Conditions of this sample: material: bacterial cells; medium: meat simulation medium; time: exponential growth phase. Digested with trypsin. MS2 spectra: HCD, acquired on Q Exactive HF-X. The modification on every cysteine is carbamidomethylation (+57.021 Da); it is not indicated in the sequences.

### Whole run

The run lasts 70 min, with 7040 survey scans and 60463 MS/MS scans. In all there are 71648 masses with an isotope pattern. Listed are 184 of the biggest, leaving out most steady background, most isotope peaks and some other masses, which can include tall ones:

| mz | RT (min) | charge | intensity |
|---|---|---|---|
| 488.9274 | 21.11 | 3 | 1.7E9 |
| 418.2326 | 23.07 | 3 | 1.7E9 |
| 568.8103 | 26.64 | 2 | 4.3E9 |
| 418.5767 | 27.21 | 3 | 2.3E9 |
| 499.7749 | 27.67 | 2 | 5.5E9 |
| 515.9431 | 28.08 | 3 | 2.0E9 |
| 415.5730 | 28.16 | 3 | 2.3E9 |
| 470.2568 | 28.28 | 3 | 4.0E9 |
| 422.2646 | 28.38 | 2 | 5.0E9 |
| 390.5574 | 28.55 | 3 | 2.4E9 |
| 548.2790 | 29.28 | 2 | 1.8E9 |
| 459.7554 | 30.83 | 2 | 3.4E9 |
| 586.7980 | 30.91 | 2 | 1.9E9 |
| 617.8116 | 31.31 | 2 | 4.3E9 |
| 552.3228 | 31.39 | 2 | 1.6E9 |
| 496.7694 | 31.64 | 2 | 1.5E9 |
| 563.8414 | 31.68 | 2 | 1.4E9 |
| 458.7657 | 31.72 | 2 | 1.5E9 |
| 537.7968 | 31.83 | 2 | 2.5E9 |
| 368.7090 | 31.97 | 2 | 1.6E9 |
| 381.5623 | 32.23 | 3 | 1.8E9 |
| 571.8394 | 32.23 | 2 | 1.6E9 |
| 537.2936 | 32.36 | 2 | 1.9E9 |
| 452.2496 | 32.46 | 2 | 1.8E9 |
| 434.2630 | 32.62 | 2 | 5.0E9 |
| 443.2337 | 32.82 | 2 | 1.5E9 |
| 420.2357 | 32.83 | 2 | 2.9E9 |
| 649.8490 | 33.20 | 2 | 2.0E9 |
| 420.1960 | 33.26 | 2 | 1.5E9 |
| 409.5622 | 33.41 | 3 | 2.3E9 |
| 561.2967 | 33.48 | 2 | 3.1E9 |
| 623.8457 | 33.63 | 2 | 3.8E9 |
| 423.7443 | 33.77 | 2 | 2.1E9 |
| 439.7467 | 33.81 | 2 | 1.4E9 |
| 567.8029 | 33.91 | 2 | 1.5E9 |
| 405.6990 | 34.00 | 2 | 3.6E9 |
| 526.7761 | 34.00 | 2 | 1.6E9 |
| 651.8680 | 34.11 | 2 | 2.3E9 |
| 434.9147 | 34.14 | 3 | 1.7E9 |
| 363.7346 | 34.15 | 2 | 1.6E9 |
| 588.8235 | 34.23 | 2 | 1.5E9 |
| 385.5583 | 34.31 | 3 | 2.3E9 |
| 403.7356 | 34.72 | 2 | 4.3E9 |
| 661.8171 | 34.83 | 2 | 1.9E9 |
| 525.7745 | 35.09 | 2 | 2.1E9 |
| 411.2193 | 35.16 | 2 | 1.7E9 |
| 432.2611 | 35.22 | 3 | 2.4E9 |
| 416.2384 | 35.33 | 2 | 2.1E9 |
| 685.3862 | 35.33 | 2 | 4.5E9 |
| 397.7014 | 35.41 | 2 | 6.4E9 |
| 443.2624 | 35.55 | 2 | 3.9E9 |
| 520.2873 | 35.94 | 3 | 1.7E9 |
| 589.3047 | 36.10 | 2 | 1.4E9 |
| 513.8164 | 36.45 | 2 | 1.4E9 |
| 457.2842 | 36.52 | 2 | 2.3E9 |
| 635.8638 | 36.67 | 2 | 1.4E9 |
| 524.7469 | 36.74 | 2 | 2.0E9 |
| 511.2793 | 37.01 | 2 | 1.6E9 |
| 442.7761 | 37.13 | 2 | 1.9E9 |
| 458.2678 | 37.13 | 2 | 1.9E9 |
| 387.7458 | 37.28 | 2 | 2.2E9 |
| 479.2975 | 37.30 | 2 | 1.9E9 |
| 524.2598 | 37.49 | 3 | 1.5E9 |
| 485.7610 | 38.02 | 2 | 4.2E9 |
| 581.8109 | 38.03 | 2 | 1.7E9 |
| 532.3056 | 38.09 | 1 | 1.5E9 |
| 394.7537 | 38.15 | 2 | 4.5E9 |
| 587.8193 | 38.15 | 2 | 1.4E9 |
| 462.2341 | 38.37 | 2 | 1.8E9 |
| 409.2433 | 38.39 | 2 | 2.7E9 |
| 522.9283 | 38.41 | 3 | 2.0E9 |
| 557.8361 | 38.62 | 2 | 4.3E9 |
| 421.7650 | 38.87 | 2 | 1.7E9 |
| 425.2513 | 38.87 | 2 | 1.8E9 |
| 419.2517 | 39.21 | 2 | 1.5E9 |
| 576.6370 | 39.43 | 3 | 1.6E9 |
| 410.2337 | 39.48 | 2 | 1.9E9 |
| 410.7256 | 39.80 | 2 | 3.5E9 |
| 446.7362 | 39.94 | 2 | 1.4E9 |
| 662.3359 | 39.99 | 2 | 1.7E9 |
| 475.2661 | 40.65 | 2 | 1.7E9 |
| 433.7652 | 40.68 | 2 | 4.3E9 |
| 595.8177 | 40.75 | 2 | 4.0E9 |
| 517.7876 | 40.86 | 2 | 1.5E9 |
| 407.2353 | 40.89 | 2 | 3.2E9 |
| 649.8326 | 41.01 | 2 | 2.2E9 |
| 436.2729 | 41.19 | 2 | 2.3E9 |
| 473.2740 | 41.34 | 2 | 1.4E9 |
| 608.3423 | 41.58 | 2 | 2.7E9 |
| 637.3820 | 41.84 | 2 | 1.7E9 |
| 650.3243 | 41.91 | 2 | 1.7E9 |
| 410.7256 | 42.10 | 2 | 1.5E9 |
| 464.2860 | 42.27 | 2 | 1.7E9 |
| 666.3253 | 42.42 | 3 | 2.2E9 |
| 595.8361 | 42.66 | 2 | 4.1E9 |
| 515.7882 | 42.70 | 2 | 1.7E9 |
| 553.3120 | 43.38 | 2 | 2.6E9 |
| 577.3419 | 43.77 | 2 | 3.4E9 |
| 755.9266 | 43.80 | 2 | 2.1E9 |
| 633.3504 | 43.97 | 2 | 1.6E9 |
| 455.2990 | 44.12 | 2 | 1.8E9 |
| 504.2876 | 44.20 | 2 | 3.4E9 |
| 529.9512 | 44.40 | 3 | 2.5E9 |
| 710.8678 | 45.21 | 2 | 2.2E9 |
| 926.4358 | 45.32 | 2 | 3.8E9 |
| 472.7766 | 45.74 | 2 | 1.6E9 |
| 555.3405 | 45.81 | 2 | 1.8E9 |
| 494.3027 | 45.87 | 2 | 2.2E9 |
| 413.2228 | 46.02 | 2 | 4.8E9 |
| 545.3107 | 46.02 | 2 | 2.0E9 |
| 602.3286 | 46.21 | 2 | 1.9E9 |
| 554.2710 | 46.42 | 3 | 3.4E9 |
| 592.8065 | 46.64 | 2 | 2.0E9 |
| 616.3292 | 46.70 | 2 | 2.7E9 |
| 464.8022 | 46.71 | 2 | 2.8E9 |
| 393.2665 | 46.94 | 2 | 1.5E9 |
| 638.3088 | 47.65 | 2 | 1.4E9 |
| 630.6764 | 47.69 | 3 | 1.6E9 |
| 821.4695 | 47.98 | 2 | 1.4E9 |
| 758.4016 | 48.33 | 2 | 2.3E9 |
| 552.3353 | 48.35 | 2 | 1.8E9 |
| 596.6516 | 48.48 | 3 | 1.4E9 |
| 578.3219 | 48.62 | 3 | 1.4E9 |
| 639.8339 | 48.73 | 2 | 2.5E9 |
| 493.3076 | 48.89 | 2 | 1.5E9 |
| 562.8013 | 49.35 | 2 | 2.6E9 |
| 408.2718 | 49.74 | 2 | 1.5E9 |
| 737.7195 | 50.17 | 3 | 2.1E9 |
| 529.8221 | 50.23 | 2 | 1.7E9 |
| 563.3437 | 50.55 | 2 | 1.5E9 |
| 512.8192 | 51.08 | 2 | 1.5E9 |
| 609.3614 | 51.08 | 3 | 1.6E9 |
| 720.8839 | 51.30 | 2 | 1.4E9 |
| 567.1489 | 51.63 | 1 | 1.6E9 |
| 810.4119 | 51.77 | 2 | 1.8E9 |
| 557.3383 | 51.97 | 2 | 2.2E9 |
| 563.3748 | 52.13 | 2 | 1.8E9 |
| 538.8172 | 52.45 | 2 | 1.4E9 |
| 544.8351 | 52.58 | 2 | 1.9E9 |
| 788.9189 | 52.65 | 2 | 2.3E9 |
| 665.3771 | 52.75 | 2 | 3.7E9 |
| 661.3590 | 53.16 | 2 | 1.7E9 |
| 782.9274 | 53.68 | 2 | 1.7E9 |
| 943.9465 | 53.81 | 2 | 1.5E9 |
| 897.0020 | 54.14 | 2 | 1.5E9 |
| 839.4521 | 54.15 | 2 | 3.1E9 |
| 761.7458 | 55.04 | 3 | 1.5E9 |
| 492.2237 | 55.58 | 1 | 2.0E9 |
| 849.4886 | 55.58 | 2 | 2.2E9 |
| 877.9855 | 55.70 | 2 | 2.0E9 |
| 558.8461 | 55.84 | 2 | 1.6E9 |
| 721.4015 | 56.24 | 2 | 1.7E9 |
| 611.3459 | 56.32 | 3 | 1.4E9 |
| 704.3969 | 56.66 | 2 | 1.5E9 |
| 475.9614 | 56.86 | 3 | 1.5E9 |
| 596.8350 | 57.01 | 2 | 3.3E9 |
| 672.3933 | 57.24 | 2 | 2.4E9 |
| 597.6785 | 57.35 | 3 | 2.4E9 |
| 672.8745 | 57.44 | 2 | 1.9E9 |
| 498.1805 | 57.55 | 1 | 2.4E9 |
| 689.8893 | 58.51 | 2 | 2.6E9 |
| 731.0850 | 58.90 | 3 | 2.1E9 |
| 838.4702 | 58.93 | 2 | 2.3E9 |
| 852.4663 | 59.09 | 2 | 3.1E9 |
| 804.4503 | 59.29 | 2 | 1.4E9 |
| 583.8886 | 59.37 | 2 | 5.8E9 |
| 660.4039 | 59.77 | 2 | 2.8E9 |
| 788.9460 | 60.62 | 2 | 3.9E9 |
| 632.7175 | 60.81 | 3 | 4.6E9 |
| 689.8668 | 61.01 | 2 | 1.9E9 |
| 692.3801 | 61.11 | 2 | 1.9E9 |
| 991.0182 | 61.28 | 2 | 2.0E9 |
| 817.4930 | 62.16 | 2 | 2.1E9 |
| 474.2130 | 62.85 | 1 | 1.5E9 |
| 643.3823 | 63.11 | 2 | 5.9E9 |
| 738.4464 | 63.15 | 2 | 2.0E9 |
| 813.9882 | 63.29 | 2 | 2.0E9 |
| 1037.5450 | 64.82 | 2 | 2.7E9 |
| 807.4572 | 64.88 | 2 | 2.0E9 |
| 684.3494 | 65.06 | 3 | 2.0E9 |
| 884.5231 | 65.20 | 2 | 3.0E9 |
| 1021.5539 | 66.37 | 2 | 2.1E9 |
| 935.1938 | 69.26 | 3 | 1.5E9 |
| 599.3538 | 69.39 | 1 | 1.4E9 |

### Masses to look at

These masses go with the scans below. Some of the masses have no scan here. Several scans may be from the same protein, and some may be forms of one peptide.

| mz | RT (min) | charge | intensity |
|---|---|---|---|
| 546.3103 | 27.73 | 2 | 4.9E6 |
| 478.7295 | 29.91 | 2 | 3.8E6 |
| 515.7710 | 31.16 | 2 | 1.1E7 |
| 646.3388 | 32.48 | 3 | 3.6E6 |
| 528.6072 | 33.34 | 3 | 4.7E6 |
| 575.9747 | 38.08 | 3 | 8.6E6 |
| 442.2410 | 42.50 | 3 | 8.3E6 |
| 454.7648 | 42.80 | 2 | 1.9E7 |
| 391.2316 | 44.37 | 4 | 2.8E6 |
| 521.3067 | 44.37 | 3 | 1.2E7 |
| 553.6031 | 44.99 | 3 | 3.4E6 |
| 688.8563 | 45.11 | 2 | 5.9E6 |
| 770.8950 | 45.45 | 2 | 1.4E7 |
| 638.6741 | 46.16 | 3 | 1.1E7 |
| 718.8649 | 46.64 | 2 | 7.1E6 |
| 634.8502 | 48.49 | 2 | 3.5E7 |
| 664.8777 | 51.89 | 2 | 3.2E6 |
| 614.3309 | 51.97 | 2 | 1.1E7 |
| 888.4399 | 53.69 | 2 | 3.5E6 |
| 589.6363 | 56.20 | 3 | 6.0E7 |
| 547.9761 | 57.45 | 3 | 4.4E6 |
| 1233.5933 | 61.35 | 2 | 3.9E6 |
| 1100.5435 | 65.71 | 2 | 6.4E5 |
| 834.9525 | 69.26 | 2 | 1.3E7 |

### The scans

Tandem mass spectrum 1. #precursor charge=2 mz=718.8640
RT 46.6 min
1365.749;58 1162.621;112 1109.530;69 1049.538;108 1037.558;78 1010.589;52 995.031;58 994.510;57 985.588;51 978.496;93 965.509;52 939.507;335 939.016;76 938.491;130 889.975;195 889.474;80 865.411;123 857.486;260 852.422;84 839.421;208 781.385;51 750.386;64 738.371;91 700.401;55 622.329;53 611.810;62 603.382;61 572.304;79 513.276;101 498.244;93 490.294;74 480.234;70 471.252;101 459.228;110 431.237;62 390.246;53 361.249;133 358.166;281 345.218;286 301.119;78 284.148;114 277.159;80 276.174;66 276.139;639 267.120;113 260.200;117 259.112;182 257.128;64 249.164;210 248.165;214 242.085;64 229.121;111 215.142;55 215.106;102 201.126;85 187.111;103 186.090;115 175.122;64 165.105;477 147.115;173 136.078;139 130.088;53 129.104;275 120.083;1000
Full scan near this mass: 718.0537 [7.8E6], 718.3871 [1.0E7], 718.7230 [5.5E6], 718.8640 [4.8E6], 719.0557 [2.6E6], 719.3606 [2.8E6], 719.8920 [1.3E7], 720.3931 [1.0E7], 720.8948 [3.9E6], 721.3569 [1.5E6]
Explained peaks:
  147.115 y1
  260.200 y2
  781.385 y7
  852.422 y8
  965.509 y9
  186.090 b2
  257.128 b3
  129.104 y1-H2O
  130.088 y1-NH3
  120.083 imm. F
Ranked matches: {"NAASQIASGDFDIK": "secure"}

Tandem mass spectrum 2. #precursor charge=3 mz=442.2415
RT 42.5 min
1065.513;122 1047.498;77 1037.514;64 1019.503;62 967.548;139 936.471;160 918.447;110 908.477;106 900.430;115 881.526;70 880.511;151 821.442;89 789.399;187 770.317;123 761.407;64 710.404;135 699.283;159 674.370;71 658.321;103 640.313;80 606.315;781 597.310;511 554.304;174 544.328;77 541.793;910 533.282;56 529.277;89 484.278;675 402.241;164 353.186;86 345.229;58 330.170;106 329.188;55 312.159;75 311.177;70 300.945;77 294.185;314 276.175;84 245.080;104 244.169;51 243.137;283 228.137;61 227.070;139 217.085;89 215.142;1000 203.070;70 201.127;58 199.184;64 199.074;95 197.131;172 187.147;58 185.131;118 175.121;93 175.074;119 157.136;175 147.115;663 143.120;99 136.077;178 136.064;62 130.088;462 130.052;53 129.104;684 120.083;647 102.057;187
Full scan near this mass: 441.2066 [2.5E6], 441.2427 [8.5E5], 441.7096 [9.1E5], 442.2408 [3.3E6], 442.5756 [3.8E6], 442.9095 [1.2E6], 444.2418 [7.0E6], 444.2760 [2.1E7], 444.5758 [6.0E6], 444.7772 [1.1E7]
Explained peaks:
  147.115 y1
  294.185 y2
  554.304 y4
  710.404 y5
  880.511 y7
  967.548 y8
  484.278 y8++
  541.793 y9++
  606.315 y10++
  243.137 b2
  129.104 y1-H2O
  130.088 y1-NH3
  276.175 y2-H2O
  533.282 y9-NH3++
  597.310 y10-H2O++
  215.142 a2
  330.170 a3
  175.074 int DS-CO
  203.070 int DS
  217.085 int ED-CO
  227.070 int ED-H2O
  245.080 int ED
  102.057 imm. E
  120.083 imm. F
  136.077 imm. Y
Ranked matches: {"LEDSGLRPYFK": "secure"}

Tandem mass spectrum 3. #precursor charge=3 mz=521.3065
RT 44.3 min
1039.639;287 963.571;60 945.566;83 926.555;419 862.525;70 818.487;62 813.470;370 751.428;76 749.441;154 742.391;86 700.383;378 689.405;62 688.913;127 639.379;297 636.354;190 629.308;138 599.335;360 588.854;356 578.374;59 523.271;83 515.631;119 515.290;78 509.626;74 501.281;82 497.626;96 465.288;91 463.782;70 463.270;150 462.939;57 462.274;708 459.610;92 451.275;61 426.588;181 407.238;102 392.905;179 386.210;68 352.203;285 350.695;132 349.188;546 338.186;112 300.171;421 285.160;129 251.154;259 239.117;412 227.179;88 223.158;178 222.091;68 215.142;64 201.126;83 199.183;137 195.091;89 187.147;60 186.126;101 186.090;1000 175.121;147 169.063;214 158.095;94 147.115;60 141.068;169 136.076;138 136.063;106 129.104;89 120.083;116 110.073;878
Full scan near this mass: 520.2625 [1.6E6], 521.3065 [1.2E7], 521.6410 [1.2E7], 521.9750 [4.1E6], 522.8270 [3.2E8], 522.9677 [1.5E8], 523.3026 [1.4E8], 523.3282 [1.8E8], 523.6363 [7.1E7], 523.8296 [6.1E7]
Explained peaks:
  175.121 y1
  349.188 y3
  462.274 y4
  599.335 y5
  300.171 y5++
  700.383 y6
  350.695 y6++
  813.470 y7
  407.238 y7++
  926.555 y8
  463.782 y8++
  1039.639 y9
  588.854 y10++
  639.379 y11++
  426.588 y11+++
  688.913 y12++
  459.610 y12+++
  497.626 y13+++
  186.090 b2
  285.160 b3
  386.210 b4
  523.271 b5
  636.354 b6
  749.441 b7
  862.525 b8
  963.571 b9
  169.063 b2-NH3
  945.566 b9-H2O
  158.095 a2
  515.631 prec-NH3+++
  187.147 int LT-CO
  199.183 int LI-CO
  201.126 int VT
  215.142 int LT
  223.158 int HL-CO
  227.179 int LI
  239.117 int TH
  251.154 int HL
  338.186 int VTH
  352.203 int THL
  451.275 int VTHL
  465.288 int THLI
  110.073 imm. H
Ranked matches: {"ANVTHLILTHISSR": "secure"}

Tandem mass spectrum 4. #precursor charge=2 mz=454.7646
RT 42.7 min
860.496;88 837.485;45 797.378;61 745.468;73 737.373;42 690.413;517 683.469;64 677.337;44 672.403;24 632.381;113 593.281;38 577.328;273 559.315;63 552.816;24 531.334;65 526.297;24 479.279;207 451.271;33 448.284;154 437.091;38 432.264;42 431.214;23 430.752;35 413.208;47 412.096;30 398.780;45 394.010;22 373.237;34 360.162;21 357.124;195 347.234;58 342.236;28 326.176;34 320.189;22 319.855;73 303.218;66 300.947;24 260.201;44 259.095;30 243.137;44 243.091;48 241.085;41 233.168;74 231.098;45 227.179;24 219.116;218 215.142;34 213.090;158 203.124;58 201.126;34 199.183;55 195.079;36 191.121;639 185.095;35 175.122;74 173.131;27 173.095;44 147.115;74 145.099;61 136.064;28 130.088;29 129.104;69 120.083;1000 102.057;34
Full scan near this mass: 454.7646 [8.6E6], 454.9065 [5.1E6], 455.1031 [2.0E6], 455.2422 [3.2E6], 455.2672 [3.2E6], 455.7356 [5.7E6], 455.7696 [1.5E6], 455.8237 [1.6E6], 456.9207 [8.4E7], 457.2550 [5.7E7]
Explained peaks:
  147.115 y1
  260.201 y2
  347.234 y3
  448.284 y4
  577.328 y5
  690.413 y6
  837.485 y7
  219.116 b2
  129.104 y1-H2O
  130.088 y1-NH3
  559.315 y5-H2O
  672.403 y6-H2O
  191.121 a2
  173.131 int SL-CO
  201.126 int SL
  215.142 int IE-CO
  243.137 int IE
  102.057 imm. E
  120.083 imm. F
Ranked matches: {"AFIETSLK": "secure"}
Looks chimeric with: EEFPDLTVEKR (3+, m/z 454.91): y1 175.122, b2 259.095, y2 303.218, y3 432.264, y4 531.334, y5 632.381, y6 745.468, y7 860.496

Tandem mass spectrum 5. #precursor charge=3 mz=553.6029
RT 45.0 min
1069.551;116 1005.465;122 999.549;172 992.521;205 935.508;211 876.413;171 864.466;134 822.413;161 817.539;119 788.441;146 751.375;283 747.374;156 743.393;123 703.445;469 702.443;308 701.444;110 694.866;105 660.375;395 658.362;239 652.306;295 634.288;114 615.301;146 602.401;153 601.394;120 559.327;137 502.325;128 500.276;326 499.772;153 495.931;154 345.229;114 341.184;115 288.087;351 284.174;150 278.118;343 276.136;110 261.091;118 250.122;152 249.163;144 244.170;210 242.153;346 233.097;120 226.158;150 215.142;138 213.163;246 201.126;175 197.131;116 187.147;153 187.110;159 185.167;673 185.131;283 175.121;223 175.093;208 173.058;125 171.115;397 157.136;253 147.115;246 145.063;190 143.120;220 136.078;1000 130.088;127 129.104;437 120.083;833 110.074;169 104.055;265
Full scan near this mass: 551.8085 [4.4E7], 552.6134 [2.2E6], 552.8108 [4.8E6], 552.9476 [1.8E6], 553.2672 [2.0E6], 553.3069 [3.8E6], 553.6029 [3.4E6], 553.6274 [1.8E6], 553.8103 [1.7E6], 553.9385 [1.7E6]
Explained peaks:
  147.115 y1
  284.174 y2
  615.301 y5
  876.413 y7
  1005.465 y8
  213.163 b2
  129.104 y1-H2O
  130.088 y1-NH3
  185.167 a2
  104.055 imm. M
  110.074 imm. H
  120.083 imm. F
  136.078 imm. Y
Ranked matches: {"VLYNYENFAMEHK at M+1": "probable"}

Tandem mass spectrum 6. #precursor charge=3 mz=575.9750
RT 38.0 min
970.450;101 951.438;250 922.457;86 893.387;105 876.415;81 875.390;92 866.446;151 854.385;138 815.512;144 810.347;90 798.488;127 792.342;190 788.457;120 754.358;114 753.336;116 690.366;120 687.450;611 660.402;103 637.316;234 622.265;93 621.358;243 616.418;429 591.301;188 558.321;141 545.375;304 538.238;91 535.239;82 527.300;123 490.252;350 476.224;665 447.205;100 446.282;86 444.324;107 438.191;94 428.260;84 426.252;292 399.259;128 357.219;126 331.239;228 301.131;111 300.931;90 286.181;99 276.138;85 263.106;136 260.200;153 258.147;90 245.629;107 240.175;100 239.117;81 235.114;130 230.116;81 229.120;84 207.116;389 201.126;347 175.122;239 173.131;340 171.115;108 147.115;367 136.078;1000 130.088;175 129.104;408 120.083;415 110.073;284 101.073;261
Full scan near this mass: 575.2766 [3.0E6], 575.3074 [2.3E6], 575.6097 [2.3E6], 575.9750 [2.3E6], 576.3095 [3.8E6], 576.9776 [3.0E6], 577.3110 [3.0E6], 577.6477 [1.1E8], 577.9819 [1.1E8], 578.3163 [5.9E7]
Explained peaks:
  147.115 y1
  260.200 y2
  331.239 y3
  444.324 y4
  545.375 y5
  616.418 y6
  687.450 y7
  815.512 y8
  235.114 b2
  535.239 b4
  622.265 b5
  810.347 b7
  129.104 y1-H2O
  130.088 y1-NH3
  798.488 y8-NH3
  399.259 y8-H2O++
  792.342 b7-H2O
  893.387 b8-H2O
  447.205 b8-H2O++
  207.116 a2
  286.181 int ATI
  357.219 int AATI
  101.073 imm. Q
  110.073 imm. H
  136.078 imm. Y
Ranked matches: {"AYYHSSTTQAATIALK": "secure"}
Looks chimeric with: THNQGVFDAYTPAM(ox)R (3+, m/z 575.28): y1 175.122, b2 239.117, y4 490.252, y5 591.301, b6 637.316, b9 970.450

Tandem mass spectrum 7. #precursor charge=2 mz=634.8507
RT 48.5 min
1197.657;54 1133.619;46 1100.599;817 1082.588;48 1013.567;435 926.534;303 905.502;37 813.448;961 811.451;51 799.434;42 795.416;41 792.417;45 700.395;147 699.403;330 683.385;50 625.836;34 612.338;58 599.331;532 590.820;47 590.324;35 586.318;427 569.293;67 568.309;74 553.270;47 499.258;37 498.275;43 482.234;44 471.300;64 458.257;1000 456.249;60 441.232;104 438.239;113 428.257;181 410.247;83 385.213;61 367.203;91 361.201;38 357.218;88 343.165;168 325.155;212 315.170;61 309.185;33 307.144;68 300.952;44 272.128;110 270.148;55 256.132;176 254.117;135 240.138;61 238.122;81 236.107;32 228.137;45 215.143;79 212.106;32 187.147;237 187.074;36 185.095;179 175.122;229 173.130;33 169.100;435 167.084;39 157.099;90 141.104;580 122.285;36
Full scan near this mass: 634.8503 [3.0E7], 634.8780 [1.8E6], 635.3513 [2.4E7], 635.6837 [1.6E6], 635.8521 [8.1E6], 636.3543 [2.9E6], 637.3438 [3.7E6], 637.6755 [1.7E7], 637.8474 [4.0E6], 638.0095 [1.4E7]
Explained peaks:
  175.122 y1
  361.201 y2
  458.257 y3
  586.318 y4
  699.403 y5
  813.448 y6
  926.534 y7
  1013.567 y8
  1100.599 y9
  1197.657 y10
  599.331 y10++
  169.100 b2
  256.132 b3
  343.165 b4
  456.249 b5
  683.385 b7
  441.232 y3-NH3
  568.309 y4-H2O
  569.293 y4-NH3
  1082.588 y9-H2O
  590.324 y10-H2O++
  590.820 y10-NH3++
  238.122 b3-H2O
  325.155 b4-H2O
  438.239 b5-H2O
  553.270 b6-NH3
  141.104 a2
  228.137 a3
  315.170 a4
  157.099 int PS-CO
  167.084 int PS-H2O
  185.095 int PS
  254.117 int PSS-H2O
  272.128 int PSS
  385.213 int PSSI
  499.258 int PSSIN
Ranked matches: {"APSSINLQPWR": "secure"}
Looks chimeric with: TLVNDNIDIITLEHHR (3+, m/z 635.01): b2 215.143, b4 428.257, y6 792.417, y7 905.502, y9 1133.619

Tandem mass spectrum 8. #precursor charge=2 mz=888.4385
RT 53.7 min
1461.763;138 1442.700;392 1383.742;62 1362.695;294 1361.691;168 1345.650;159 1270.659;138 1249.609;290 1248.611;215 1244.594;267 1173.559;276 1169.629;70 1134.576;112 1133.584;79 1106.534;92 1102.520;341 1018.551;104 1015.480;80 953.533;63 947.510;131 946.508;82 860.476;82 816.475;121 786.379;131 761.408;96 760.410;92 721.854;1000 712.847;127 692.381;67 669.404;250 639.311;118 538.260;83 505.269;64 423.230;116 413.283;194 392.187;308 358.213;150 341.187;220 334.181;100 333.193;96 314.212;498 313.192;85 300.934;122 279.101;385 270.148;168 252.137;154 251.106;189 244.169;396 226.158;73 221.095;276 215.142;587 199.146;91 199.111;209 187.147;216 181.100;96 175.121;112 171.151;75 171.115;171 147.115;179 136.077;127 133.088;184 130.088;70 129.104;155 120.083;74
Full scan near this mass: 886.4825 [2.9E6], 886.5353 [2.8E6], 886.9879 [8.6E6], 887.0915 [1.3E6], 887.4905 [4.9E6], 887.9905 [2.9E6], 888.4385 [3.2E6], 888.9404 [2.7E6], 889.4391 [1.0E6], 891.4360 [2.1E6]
Explained peaks:
  147.115 y1
  423.230 y3
  538.260 y4
  639.311 y5
  786.379 y6
  1015.480 y8
  1102.520 y9
  1173.559 y10
  1244.594 y11
  1345.650 y12
  1442.700 y13
  721.854 y13++
  221.095 b2
  334.181 b3
  129.104 y1-H2O
  130.088 y1-NH3
  712.847 y13-H2O++
  252.137 int PTA-H2O
  270.148 int PTA
  341.187 int PTAA
  120.083 imm. F
  136.077 imm. Y
Ranked matches: {"YGIPTAASQTFTDFEK": "secure"}
Looks chimeric with: TLVVIDDASVNAEISAR (2+, m/z 886.98): y1 175.121, b2 215.142, b3 314.212, y3 333.193, b4 413.283, y7 760.410, y9 946.508

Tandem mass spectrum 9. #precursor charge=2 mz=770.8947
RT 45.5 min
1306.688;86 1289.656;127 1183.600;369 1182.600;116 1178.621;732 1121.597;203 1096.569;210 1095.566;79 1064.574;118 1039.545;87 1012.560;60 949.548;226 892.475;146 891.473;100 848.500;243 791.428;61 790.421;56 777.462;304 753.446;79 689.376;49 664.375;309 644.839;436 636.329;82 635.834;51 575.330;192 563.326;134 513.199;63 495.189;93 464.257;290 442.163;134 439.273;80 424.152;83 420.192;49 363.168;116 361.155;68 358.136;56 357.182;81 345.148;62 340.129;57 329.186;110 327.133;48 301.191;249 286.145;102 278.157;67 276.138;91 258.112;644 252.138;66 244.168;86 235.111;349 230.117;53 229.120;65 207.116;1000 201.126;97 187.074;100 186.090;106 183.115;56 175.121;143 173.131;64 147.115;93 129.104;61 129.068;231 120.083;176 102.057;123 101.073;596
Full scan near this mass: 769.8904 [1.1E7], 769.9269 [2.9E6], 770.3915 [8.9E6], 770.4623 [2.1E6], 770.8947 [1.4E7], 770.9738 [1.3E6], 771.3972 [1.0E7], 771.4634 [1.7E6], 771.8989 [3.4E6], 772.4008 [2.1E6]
Explained peaks:
  147.115 y1
  244.168 y2
  301.191 y3
  464.257 y4
  563.326 y5
  664.375 y6
  777.462 y7
  848.500 y8
  949.548 y9
  1064.574 y10
  1121.597 y11
  1178.621 y12
  1306.688 y13
  235.111 b2
  363.168 b3
  420.192 b4
  129.104 y1-H2O
  1289.656 y13-NH3
  644.839 y13-H2O++
  207.116 a2
  173.131 int TV-CO
  183.115 int TV-H2O
  186.090 int QG
  201.126 int TV
  276.138 int FQ
  345.148 int GDTA
  101.073 imm. Q
  120.083 imm. F
Ranked matches: {"SFQGGDTALTVYGPK": "secure"}

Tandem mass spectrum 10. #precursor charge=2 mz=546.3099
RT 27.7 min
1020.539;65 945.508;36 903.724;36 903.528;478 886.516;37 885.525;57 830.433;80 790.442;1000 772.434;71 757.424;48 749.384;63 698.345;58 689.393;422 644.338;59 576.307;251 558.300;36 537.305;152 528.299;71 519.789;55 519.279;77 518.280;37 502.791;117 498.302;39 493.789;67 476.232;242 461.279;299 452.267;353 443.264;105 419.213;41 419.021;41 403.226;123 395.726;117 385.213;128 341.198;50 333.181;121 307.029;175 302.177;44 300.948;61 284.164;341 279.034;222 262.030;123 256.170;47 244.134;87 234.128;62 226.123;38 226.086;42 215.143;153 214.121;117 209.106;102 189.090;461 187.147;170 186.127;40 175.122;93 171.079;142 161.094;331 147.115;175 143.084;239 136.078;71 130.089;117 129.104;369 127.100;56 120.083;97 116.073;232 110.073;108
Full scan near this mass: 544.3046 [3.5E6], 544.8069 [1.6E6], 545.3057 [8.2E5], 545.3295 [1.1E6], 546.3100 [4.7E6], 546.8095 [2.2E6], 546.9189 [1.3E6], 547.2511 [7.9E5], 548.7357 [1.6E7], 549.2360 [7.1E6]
Explained peaks:
  147.115 y1
  333.181 y3
  461.279 y4
  576.307 y5
  689.393 y6
  790.442 y7
  395.726 y7++
  903.528 y8
  452.267 y8++
  502.791 y9++
  189.090 b2
  302.177 b3
  403.226 b4
  945.508 b9
  129.104 y1-H2O
  130.089 y1-NH3
  443.264 y4-H2O
  558.300 y5-H2O
  772.434 y7-H2O
  885.525 y8-H2O
  493.789 y9-H2O++
  171.079 b2-H2O
  284.164 b3-H2O
  385.213 b4-H2O
  498.302 b5-H2O
  161.094 a2
  537.305 prec-H2O++
  186.127 int KG
  187.147 int TL-CO
  215.143 int TL
  244.134 int DK
Ranked matches: {"STLTIDKGEK": "secure"}

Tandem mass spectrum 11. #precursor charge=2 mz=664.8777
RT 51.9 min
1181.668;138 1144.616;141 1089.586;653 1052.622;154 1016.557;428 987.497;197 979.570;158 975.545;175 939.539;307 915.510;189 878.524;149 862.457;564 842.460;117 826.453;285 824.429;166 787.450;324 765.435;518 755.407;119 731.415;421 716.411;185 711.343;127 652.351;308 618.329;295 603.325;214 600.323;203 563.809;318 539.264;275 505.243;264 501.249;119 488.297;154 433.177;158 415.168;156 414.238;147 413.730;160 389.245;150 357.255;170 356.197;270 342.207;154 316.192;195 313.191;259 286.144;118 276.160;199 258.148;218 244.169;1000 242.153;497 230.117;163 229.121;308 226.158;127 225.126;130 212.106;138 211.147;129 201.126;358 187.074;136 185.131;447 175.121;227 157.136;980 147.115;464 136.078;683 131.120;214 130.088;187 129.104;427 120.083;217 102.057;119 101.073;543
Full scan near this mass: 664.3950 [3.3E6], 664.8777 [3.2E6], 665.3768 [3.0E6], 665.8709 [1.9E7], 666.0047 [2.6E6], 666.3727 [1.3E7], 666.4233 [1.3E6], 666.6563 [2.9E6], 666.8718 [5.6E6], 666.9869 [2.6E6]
Explained peaks:
  147.115 y1
  244.169 y2
  357.255 y3
  488.297 y4
  603.325 y5
  716.411 y6
  787.450 y7
  915.510 y8
  1016.557 y9
  1144.616 y10
  185.131 b2
  313.191 b3
  414.238 b4
  129.104 y1-H2O
  130.088 y1-NH3
  226.158 y2-H2O
  563.809 y10-H2O++
  824.429 b8-NH3
  157.136 a2
  101.073 imm. Q
Ranked matches: {"AIQTQALDMLPK": "secure"}

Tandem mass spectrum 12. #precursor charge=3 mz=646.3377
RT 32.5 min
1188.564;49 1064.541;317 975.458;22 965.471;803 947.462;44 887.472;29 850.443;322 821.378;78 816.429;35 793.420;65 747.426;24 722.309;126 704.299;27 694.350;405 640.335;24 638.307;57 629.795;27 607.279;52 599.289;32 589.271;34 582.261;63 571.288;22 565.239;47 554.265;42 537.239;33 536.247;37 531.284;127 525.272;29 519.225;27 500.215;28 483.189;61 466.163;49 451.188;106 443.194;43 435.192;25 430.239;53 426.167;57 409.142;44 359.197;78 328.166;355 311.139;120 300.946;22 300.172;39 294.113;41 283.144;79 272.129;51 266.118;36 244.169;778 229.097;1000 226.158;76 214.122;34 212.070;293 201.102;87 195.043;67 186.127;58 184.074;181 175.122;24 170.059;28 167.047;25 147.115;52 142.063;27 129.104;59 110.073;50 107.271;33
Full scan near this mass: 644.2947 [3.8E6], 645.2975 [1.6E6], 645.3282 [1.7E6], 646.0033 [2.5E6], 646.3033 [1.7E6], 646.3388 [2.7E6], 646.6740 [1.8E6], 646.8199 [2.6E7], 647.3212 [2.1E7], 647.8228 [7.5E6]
Explained peaks: none
Ranked matches: no reliable match

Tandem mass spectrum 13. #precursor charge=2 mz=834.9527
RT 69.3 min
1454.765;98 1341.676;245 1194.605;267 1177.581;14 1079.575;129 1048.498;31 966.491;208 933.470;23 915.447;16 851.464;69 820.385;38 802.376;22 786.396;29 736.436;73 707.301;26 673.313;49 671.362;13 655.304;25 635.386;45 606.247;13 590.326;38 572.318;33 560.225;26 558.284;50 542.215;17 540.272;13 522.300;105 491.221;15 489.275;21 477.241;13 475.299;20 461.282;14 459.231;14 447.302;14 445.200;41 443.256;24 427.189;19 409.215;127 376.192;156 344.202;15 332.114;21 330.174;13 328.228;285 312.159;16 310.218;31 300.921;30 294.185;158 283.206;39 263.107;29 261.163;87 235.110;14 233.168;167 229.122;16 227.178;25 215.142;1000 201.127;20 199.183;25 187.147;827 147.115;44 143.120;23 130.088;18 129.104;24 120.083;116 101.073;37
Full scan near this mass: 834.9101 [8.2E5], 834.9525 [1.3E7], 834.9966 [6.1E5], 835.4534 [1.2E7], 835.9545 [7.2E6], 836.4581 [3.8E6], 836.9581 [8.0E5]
Explained peaks:
  147.115 y1
  294.185 y2
  409.215 y3
  522.300 y4
  635.386 y5
  736.436 y6
  851.464 y7
  966.491 y8
  1079.575 y9
  1194.605 y10
  1341.676 y11
  1454.765 y12
  215.142 b2
  328.228 b3
  475.299 b4
  590.326 b5
  933.470 b8
  129.104 y1-H2O
  130.088 y1-NH3
  1177.581 y10-NH3
  310.218 b3-H2O
  572.318 b5-H2O
  187.147 a2
  447.302 a4
  199.183 int LL-CO
  201.127 int DI-CO
  227.178 int LL
  229.122 int DI
  233.168 int LF-CO
  235.110 int FD-CO
  261.163 int LF
  263.107 int FD
  312.159 int DTL-H2O
  330.174 int DTL
  332.114 int DDT
  376.192 int LFD
  443.256 int DTLL
  445.200 int IDDT
  489.275 int LLFD
  491.221 int FDID
  120.083 imm. F
Ranked matches: {"TLLFDIDDTLLDFK": "secure"}

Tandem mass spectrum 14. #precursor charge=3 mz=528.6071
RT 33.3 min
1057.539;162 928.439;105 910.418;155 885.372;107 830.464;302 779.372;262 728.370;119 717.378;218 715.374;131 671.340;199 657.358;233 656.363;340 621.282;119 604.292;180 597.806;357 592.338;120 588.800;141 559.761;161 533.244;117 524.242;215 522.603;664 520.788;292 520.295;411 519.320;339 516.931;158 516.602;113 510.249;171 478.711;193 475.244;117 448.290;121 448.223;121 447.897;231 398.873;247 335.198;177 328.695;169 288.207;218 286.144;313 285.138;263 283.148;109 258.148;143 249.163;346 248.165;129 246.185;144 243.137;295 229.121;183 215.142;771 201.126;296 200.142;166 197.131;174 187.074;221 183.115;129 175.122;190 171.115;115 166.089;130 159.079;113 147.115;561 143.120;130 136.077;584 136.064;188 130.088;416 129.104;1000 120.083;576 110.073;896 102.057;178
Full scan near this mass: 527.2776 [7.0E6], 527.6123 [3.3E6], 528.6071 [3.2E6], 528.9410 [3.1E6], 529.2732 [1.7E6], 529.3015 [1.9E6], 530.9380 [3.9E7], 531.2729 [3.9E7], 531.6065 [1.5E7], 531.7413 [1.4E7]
Explained peaks:
  147.115 y1
  248.165 y2
  335.198 y3
  519.320 y5
  328.695 y6++
  1057.539 y10
  597.806 y11++
  398.873 y11+++
  671.340 y12++
  447.897 y12+++
  243.137 b2
  928.439 b8
  533.244 b9++
  129.104 y1-H2O
  130.088 y1-NH3
  588.800 y11-H2O++
  910.418 b8-H2O
  524.242 b9-H2O++
  559.761 b10-H2O++
  102.057 a1
  215.142 a2
  522.603 prec-H2O+++
  159.079 int SA
  183.115 int LS-H2O
  201.126 int LS
  285.138 int FH
  110.073 imm. H
  120.083 imm. F
Ranked matches: {"ELFHSANEHALSTK": "secure"}

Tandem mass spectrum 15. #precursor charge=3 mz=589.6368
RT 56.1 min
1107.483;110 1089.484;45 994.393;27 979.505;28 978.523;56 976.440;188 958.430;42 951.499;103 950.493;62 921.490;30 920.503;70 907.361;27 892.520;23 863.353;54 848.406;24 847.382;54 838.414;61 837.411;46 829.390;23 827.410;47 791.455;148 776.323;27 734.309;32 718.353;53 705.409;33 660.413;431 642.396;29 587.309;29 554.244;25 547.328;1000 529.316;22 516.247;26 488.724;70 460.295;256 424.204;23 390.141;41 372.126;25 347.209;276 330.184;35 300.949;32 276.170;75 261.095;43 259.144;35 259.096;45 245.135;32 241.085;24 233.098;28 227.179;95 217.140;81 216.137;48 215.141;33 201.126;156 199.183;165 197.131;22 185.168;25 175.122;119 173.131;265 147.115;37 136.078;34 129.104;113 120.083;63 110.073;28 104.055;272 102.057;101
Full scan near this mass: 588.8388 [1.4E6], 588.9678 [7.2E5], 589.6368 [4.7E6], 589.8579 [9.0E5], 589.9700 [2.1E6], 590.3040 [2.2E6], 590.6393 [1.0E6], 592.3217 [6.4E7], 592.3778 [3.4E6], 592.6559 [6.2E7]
Explained peaks:
  175.122 y1
  276.170 y2
  347.209 y3
  460.295 y4
  547.328 y5
  660.413 y6
  791.455 y7
  920.503 y8
  827.410 y14++
  201.126 b2
  587.309 b5
  718.353 b6
  424.204 b7++
  976.440 b8
  488.724 b8++
  1107.483 b9
  554.244 b9++
  259.144 y2-NH3
  330.184 y3-NH3
  529.316 y5-H2O
  642.396 y6-H2O
  829.390 b7-H2O
  958.430 b8-H2O
  1089.484 b9-H2O
  173.131 a2
  216.137 int SK
  217.140 int ML-CO
  233.098 int EM-CO
  241.085 int EE-H2O
  245.135 int ML
  259.096 int EE
  261.095 int EM
  372.126 int EEM-H2O
  390.141 int EEM
  102.057 imm. E
  104.055 imm. M
Ranked matches: {"ISKEEMEEMLSLATR": "secure"}

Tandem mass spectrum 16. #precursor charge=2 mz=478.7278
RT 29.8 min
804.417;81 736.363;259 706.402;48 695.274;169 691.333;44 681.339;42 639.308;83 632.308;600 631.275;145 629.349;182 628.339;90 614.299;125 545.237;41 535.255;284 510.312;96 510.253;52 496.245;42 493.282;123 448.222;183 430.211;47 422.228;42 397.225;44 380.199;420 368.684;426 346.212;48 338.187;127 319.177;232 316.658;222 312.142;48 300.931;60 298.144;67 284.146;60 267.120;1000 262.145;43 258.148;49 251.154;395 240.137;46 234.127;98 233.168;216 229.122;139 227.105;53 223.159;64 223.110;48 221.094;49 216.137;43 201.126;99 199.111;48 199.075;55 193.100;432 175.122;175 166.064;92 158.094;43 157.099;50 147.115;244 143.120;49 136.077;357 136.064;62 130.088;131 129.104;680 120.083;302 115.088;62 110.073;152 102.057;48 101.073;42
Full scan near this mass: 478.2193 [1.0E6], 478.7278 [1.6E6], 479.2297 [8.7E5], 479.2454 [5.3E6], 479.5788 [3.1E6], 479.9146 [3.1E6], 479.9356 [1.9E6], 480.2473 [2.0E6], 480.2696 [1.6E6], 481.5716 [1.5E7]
Explained peaks:
  147.115 y1
  639.308 y5
  736.363 y6
  368.684 y6++
  221.094 b2
  129.104 y1-H2O
  130.088 y1-NH3
  258.148 y2-H2O
  193.100 a2
  298.144 int PEA
  102.057 imm. E
  136.077 imm. Y
Ranked matches: {"GYPEAYEK": "probable"}

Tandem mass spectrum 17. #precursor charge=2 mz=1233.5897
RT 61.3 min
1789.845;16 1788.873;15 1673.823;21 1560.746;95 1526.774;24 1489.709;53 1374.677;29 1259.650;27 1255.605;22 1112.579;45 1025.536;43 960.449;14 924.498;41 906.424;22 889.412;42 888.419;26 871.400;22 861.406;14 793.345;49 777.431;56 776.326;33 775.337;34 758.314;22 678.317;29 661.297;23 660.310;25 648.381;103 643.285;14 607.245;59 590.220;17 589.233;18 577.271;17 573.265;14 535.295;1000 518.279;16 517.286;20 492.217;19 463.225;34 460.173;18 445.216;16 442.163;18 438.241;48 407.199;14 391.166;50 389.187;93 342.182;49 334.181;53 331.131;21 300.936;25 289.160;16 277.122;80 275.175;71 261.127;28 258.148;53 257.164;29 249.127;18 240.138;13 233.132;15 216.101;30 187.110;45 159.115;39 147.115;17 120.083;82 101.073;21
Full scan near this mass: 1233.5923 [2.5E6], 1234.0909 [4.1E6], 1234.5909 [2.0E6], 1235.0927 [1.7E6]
Explained peaks:
  147.115 y1
  275.175 y2
  438.241 y3
  535.295 y4
  648.381 y5
  777.431 y6
  924.498 y7
  1025.536 y8
  1112.579 y9
  1259.650 y10
  1374.677 y11
  1489.709 y12
  1560.746 y13
  1673.823 y14
  1788.873 y15
  187.110 b2
  334.181 b3
  463.225 b4
  577.271 b5
  678.317 b6
  793.345 b7
  257.164 y2-H2O
  258.148 y2-NH3
  517.286 y4-H2O
  445.216 b4-H2O
  660.310 b6-H2O
  661.297 b6-NH3
  775.337 b7-H2O
  776.326 b7-NH3
  888.419 b8-H2O
  889.412 b8-NH3
  960.449 b9-NH3
  159.115 a2
  216.101 int NT
  233.132 int PY-CO
  249.127 int TF
  261.127 int PY
  277.122 int FE
  331.131 int NTD
  389.187 int PYQ
  391.166 int FEN
  460.173 int ENTD
  492.217 int FENT
  101.073 imm. Q
  120.083 imm. F
Ranked matches: {"SVFENTDIADDFSTFEIPYQK": "secure"}

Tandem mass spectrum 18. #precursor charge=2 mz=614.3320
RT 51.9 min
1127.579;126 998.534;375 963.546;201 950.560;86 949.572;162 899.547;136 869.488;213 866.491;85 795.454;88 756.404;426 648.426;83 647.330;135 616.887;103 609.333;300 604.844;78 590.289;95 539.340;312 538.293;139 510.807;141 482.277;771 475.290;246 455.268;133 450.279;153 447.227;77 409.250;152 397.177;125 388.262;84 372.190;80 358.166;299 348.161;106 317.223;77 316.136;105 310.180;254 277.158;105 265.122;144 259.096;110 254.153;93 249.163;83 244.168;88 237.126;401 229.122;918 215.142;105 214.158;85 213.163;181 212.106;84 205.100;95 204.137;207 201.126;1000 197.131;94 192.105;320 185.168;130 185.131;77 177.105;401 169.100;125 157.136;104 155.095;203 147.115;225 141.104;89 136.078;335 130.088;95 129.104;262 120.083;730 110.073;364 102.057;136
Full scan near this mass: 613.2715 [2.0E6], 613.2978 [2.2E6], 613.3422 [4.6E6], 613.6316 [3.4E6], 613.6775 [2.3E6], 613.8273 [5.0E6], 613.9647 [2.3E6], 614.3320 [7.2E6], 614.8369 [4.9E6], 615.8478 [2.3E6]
Explained peaks:
  147.115 y1
  204.137 y2
  317.223 y3
  388.262 y4
  795.454 y7
  866.491 y8
  963.546 y9
  482.277 y9++
  265.122 b2
  129.104 y1-H2O
  130.088 y1-NH3
  899.547 y9-CH4SO
  450.279 y9-CH4SO++
  237.126 a2
  316.136 int PAM(ox)
  647.330 int PAM(ox)FIA
  120.083 imm. F
  136.078 imm. Y
Ranked matches: {"YTPAM(ox)FIAIGK": "probable"}
Looks chimeric with: VEELFAEVYK (2+, m/z 613.82): b2 229.122, y2 310.180, b3 358.166, y3 409.250, y4 538.293, y5 609.333, y6 756.404, y7 869.488, y8 998.534, y9 1127.579

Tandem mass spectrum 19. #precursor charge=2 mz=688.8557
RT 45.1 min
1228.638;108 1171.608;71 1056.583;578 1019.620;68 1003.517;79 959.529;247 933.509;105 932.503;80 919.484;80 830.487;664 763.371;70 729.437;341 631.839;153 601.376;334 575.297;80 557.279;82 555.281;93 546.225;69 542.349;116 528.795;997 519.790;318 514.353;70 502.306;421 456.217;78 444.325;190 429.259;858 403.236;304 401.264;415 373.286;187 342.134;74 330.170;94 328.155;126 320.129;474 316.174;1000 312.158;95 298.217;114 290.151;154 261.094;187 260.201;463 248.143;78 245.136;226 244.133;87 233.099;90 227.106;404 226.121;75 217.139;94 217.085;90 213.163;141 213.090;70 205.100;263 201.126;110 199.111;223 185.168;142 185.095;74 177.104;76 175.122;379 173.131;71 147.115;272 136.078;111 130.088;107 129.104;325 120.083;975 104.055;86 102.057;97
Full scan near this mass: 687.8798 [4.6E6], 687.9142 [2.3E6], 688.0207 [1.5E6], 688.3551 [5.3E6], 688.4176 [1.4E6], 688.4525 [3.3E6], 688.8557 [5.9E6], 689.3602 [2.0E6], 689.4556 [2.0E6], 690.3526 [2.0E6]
Explained peaks:
  175.122 y1
  290.151 y2
  403.236 y3
  502.306 y4
  601.376 y5
  729.437 y6
  830.487 y7
  959.529 y8
  1056.583 y9
  528.795 y9++
  1171.608 y10
  1228.638 y11
  205.100 b2
  320.129 b3
  546.225 b5
  519.790 y9-H2O++
  177.104 a2
  185.095 int DP-CO
  185.168 int VL-CO
  199.111 int PE-CO
  213.090 int DP
  213.163 int VL
  227.106 int PE
  328.155 int PET
  342.134 int DPE
  456.217 int PETQ
  555.281 int PETQV
  102.057 imm. E
  120.083 imm. F
Ranked matches: {"FGDPETQVVLDR at M+1": "secure"}

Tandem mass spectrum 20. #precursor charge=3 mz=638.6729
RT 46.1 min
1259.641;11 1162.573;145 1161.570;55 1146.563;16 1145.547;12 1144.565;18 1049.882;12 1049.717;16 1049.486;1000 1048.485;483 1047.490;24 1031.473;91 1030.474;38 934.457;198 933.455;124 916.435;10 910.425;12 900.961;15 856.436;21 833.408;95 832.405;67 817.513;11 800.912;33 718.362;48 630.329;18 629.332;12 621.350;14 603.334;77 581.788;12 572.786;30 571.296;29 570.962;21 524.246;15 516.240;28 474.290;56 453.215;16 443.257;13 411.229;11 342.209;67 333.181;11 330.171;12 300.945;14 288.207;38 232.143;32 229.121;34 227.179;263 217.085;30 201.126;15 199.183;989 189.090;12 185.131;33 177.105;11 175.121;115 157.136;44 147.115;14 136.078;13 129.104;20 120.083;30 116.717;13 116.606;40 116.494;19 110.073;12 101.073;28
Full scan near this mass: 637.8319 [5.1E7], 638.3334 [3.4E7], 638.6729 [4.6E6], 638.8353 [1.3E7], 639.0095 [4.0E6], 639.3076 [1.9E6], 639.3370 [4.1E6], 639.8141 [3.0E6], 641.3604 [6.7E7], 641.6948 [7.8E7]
Explained peaks:
  147.115 y1
  333.181 y3
  910.425 y8
  1047.490 y9
  524.246 y9++
  1146.563 y10
  1259.641 y11
  630.329 y11++
  800.912 y15++
  185.131 b2
  129.104 y1-H2O
  1030.474 y9-NH3
  856.436 y16-NH3++
  157.136 a2
  101.073 imm. Q
  110.073 imm. H
  120.083 imm. F
  1031.473 y9-NH3 13C
  1048.485 y9 13C
Ranked matches: {"LAQGANVLVHEATFEADK at M+1": "probable"}

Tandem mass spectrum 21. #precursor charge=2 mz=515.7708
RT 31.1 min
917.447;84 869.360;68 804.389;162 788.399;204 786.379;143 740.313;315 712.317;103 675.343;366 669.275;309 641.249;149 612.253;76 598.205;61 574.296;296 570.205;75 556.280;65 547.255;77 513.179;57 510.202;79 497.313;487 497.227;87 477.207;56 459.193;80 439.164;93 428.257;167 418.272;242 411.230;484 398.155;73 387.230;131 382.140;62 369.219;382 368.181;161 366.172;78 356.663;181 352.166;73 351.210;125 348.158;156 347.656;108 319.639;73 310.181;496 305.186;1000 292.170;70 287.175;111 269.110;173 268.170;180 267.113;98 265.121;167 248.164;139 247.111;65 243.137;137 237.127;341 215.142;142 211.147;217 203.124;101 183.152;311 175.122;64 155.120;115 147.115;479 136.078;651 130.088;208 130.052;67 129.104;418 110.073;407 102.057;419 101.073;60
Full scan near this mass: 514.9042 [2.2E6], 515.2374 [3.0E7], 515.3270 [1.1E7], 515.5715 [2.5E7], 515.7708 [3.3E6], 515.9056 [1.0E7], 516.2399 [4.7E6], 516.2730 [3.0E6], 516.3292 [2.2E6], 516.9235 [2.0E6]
Explained peaks:
  175.122 y1
  547.255 y4
  788.399 y6
  917.447 y7
  243.137 b2
  215.142 a2
  101.073 imm. Q
  102.057 imm. E
Ranked matches: {"IELQDEQR": "probable"}

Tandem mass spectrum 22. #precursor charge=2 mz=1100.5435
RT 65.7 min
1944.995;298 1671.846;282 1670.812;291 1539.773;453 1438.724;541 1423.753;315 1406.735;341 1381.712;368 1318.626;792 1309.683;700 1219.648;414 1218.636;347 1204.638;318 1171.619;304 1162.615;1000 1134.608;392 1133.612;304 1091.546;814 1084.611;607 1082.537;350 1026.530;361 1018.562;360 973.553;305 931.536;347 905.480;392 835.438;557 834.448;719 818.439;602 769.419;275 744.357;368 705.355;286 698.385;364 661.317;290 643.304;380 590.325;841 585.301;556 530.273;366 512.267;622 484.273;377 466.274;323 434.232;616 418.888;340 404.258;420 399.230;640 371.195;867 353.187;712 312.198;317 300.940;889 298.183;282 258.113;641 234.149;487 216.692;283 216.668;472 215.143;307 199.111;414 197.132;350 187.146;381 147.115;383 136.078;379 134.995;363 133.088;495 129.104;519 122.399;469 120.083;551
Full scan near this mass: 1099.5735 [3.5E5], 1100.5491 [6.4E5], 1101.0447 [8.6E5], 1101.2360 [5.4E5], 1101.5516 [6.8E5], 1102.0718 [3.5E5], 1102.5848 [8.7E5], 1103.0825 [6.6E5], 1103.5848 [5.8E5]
Explained peaks:
  147.115 y1
  234.149 y2
  434.232 y4
  590.325 y6
  705.355 y7
  818.439 y8
  931.536 y9
  1218.636 y12
  1381.712 y13
  1438.724 y14
  1539.773 y15
  1670.812 y16
  199.111 b2
  312.198 b3
  399.230 b4
  530.273 b5
  661.317 b6
  129.104 y1-H2O
  512.267 b5-H2O
  643.304 b6-H2O
  744.357 b7-H2O
  1091.546 prec-H2O++
  298.183 int PLS
  136.078 imm. Y
  1219.648 y12 13C
Ranked matches: {"TPLSMMTGYSEAIIDGVAESK": "secure"}

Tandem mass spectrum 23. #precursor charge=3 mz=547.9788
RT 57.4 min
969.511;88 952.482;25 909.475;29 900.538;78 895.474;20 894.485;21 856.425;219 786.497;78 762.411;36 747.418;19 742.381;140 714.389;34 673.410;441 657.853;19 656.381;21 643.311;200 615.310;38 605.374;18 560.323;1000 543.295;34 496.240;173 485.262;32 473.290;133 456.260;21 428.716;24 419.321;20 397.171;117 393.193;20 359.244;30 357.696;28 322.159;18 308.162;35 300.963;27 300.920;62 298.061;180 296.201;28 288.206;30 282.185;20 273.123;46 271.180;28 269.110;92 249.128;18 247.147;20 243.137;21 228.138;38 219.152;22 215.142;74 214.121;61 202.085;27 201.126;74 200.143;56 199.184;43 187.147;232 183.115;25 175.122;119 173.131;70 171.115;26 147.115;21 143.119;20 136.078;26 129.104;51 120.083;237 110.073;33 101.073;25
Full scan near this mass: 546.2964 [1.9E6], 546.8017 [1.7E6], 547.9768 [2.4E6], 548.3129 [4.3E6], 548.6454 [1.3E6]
Explained peaks:
  175.122 y1
  288.206 y2
  359.244 y3
  473.290 y4
  560.323 y5
  673.410 y6
  786.497 y7
  900.538 y8
  269.110 b2
  397.171 b3
  496.240 b4
  643.311 b5
  322.159 b5++
  742.381 b6
  856.425 b7
  428.716 b7++
  969.511 b8
  485.262 b8++
  271.180 y2-NH3
  456.260 y4-NH3
  543.295 y5-NH3
  656.381 y6-NH3
  747.418 y13-NH3++
  952.482 b8-NH3
  714.389 a6
  173.131 int IS-CO
  183.115 int IS-H2O
  200.143 int QV-CO
  201.126 int IS
  202.085 int SN
  214.121 int VN
  219.152 int VF-CO
  228.138 int QV
  247.147 int VF
  273.123 int SNA
  101.073 imm. Q
  110.073 imm. H
  120.083 imm. F
Ranked matches: {"MHQVFVNLISNALR": "secure"}

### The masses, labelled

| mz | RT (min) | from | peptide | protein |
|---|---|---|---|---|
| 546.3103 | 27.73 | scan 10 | STLTIDKGEK | histidine kinase (A0A1D2KP12) |
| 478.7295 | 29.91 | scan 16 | GYPEAYEK | purD |
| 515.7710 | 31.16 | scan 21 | IELQDEQR | histidine kinase (A0A1D2KP12) |
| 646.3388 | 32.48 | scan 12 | not assigned | - |
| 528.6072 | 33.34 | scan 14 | ELFHSANEHALSTK | histidine kinase (A0A1D2KP12) |
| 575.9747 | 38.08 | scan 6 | AYYHSSTTQAATIALK | rnz |
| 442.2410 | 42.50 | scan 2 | LEDSGLRPYFK | pynN |
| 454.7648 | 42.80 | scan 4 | AFIETSLK | rnz |
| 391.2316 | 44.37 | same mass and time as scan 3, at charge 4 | ANVTHLILTHISSR | rnz |
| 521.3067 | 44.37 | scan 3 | ANVTHLILTHISSR | rnz |
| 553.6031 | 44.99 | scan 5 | VLYNYENFAMEHK at M+1 | histidine kinase (A0A1D2KP12) |
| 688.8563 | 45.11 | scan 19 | FGDPETQVVLDR at M+1 | purD |
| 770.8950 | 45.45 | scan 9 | SFQGGDTALTVYGPK | rnz |
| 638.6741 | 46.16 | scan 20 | LAQGANVLVHEATFEADK at M+1 | rnz |
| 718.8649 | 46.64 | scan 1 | NAASQIASGDFDIK | histidine kinase (A0A1D2KP12) |
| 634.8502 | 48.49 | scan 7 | APSSINLQPWR | ydgI |
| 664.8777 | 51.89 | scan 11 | AIQTQALDMLPK | histidine kinase (A0A1D2KP12) |
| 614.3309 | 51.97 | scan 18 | YTPAM(ox)FIAIGK | ydgI |
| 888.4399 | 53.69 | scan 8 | YGIPTAASQTFTDFEK | purD |
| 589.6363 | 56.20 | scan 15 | ISKEEMEEMLSLATR | ydgI |
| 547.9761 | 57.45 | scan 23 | MHQVFVNLISNALR | histidine kinase (A0A1D2KP12) |
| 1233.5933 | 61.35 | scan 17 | SVFENTDIADDFSTFEIPYQK | rnz |
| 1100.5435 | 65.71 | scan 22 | TPLSMMTGYSEAIIDGVAESK | histidine kinase (A0A1D2KP12) |
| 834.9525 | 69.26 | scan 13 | TLLFDIDDTLLDFK | pynN |

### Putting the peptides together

- Scans 1, 5, 10, 11, 14, 21, 22 and 23: 8 peptides of histidine kinase (CNY62_09750, A0A1D2KP12). These scans cover residues 66-77, 90-103, 124-131, 206-219, 377-397, 448-460, 481-494 and 594-603 of its 603 residues.
- Scans 2 and 13: 2 peptides of Noncanonical pyrimidine nucleotidase, YjjG family (pynN, A0A1D2L2L1). These scans cover residues 6-19 and 133-143 of its 234 residues.
- Scans 3, 4, 6, 9, 17 and 20: 6 peptides of Ribonuclease Z (rnz, A0A1D2LRT5). These scans cover residues 80-94, 98-105, 221-238, 244-273 and 288-308 of its 308 residues.
- Scans 7, 15 and 18: 3 peptides of Nitroreductase family protein (ydgI, A0A1D2KAH3). These scans cover residues 26-51 and 179-189 of its 218 residues.
- Scans 8, 16 and 19: 3 peptides of Phosphoribosylamine--glycine ligase (purD, A0A1D2LE71). These scans cover residues 114-129, 289-300 and 337-344 of its 435 residues.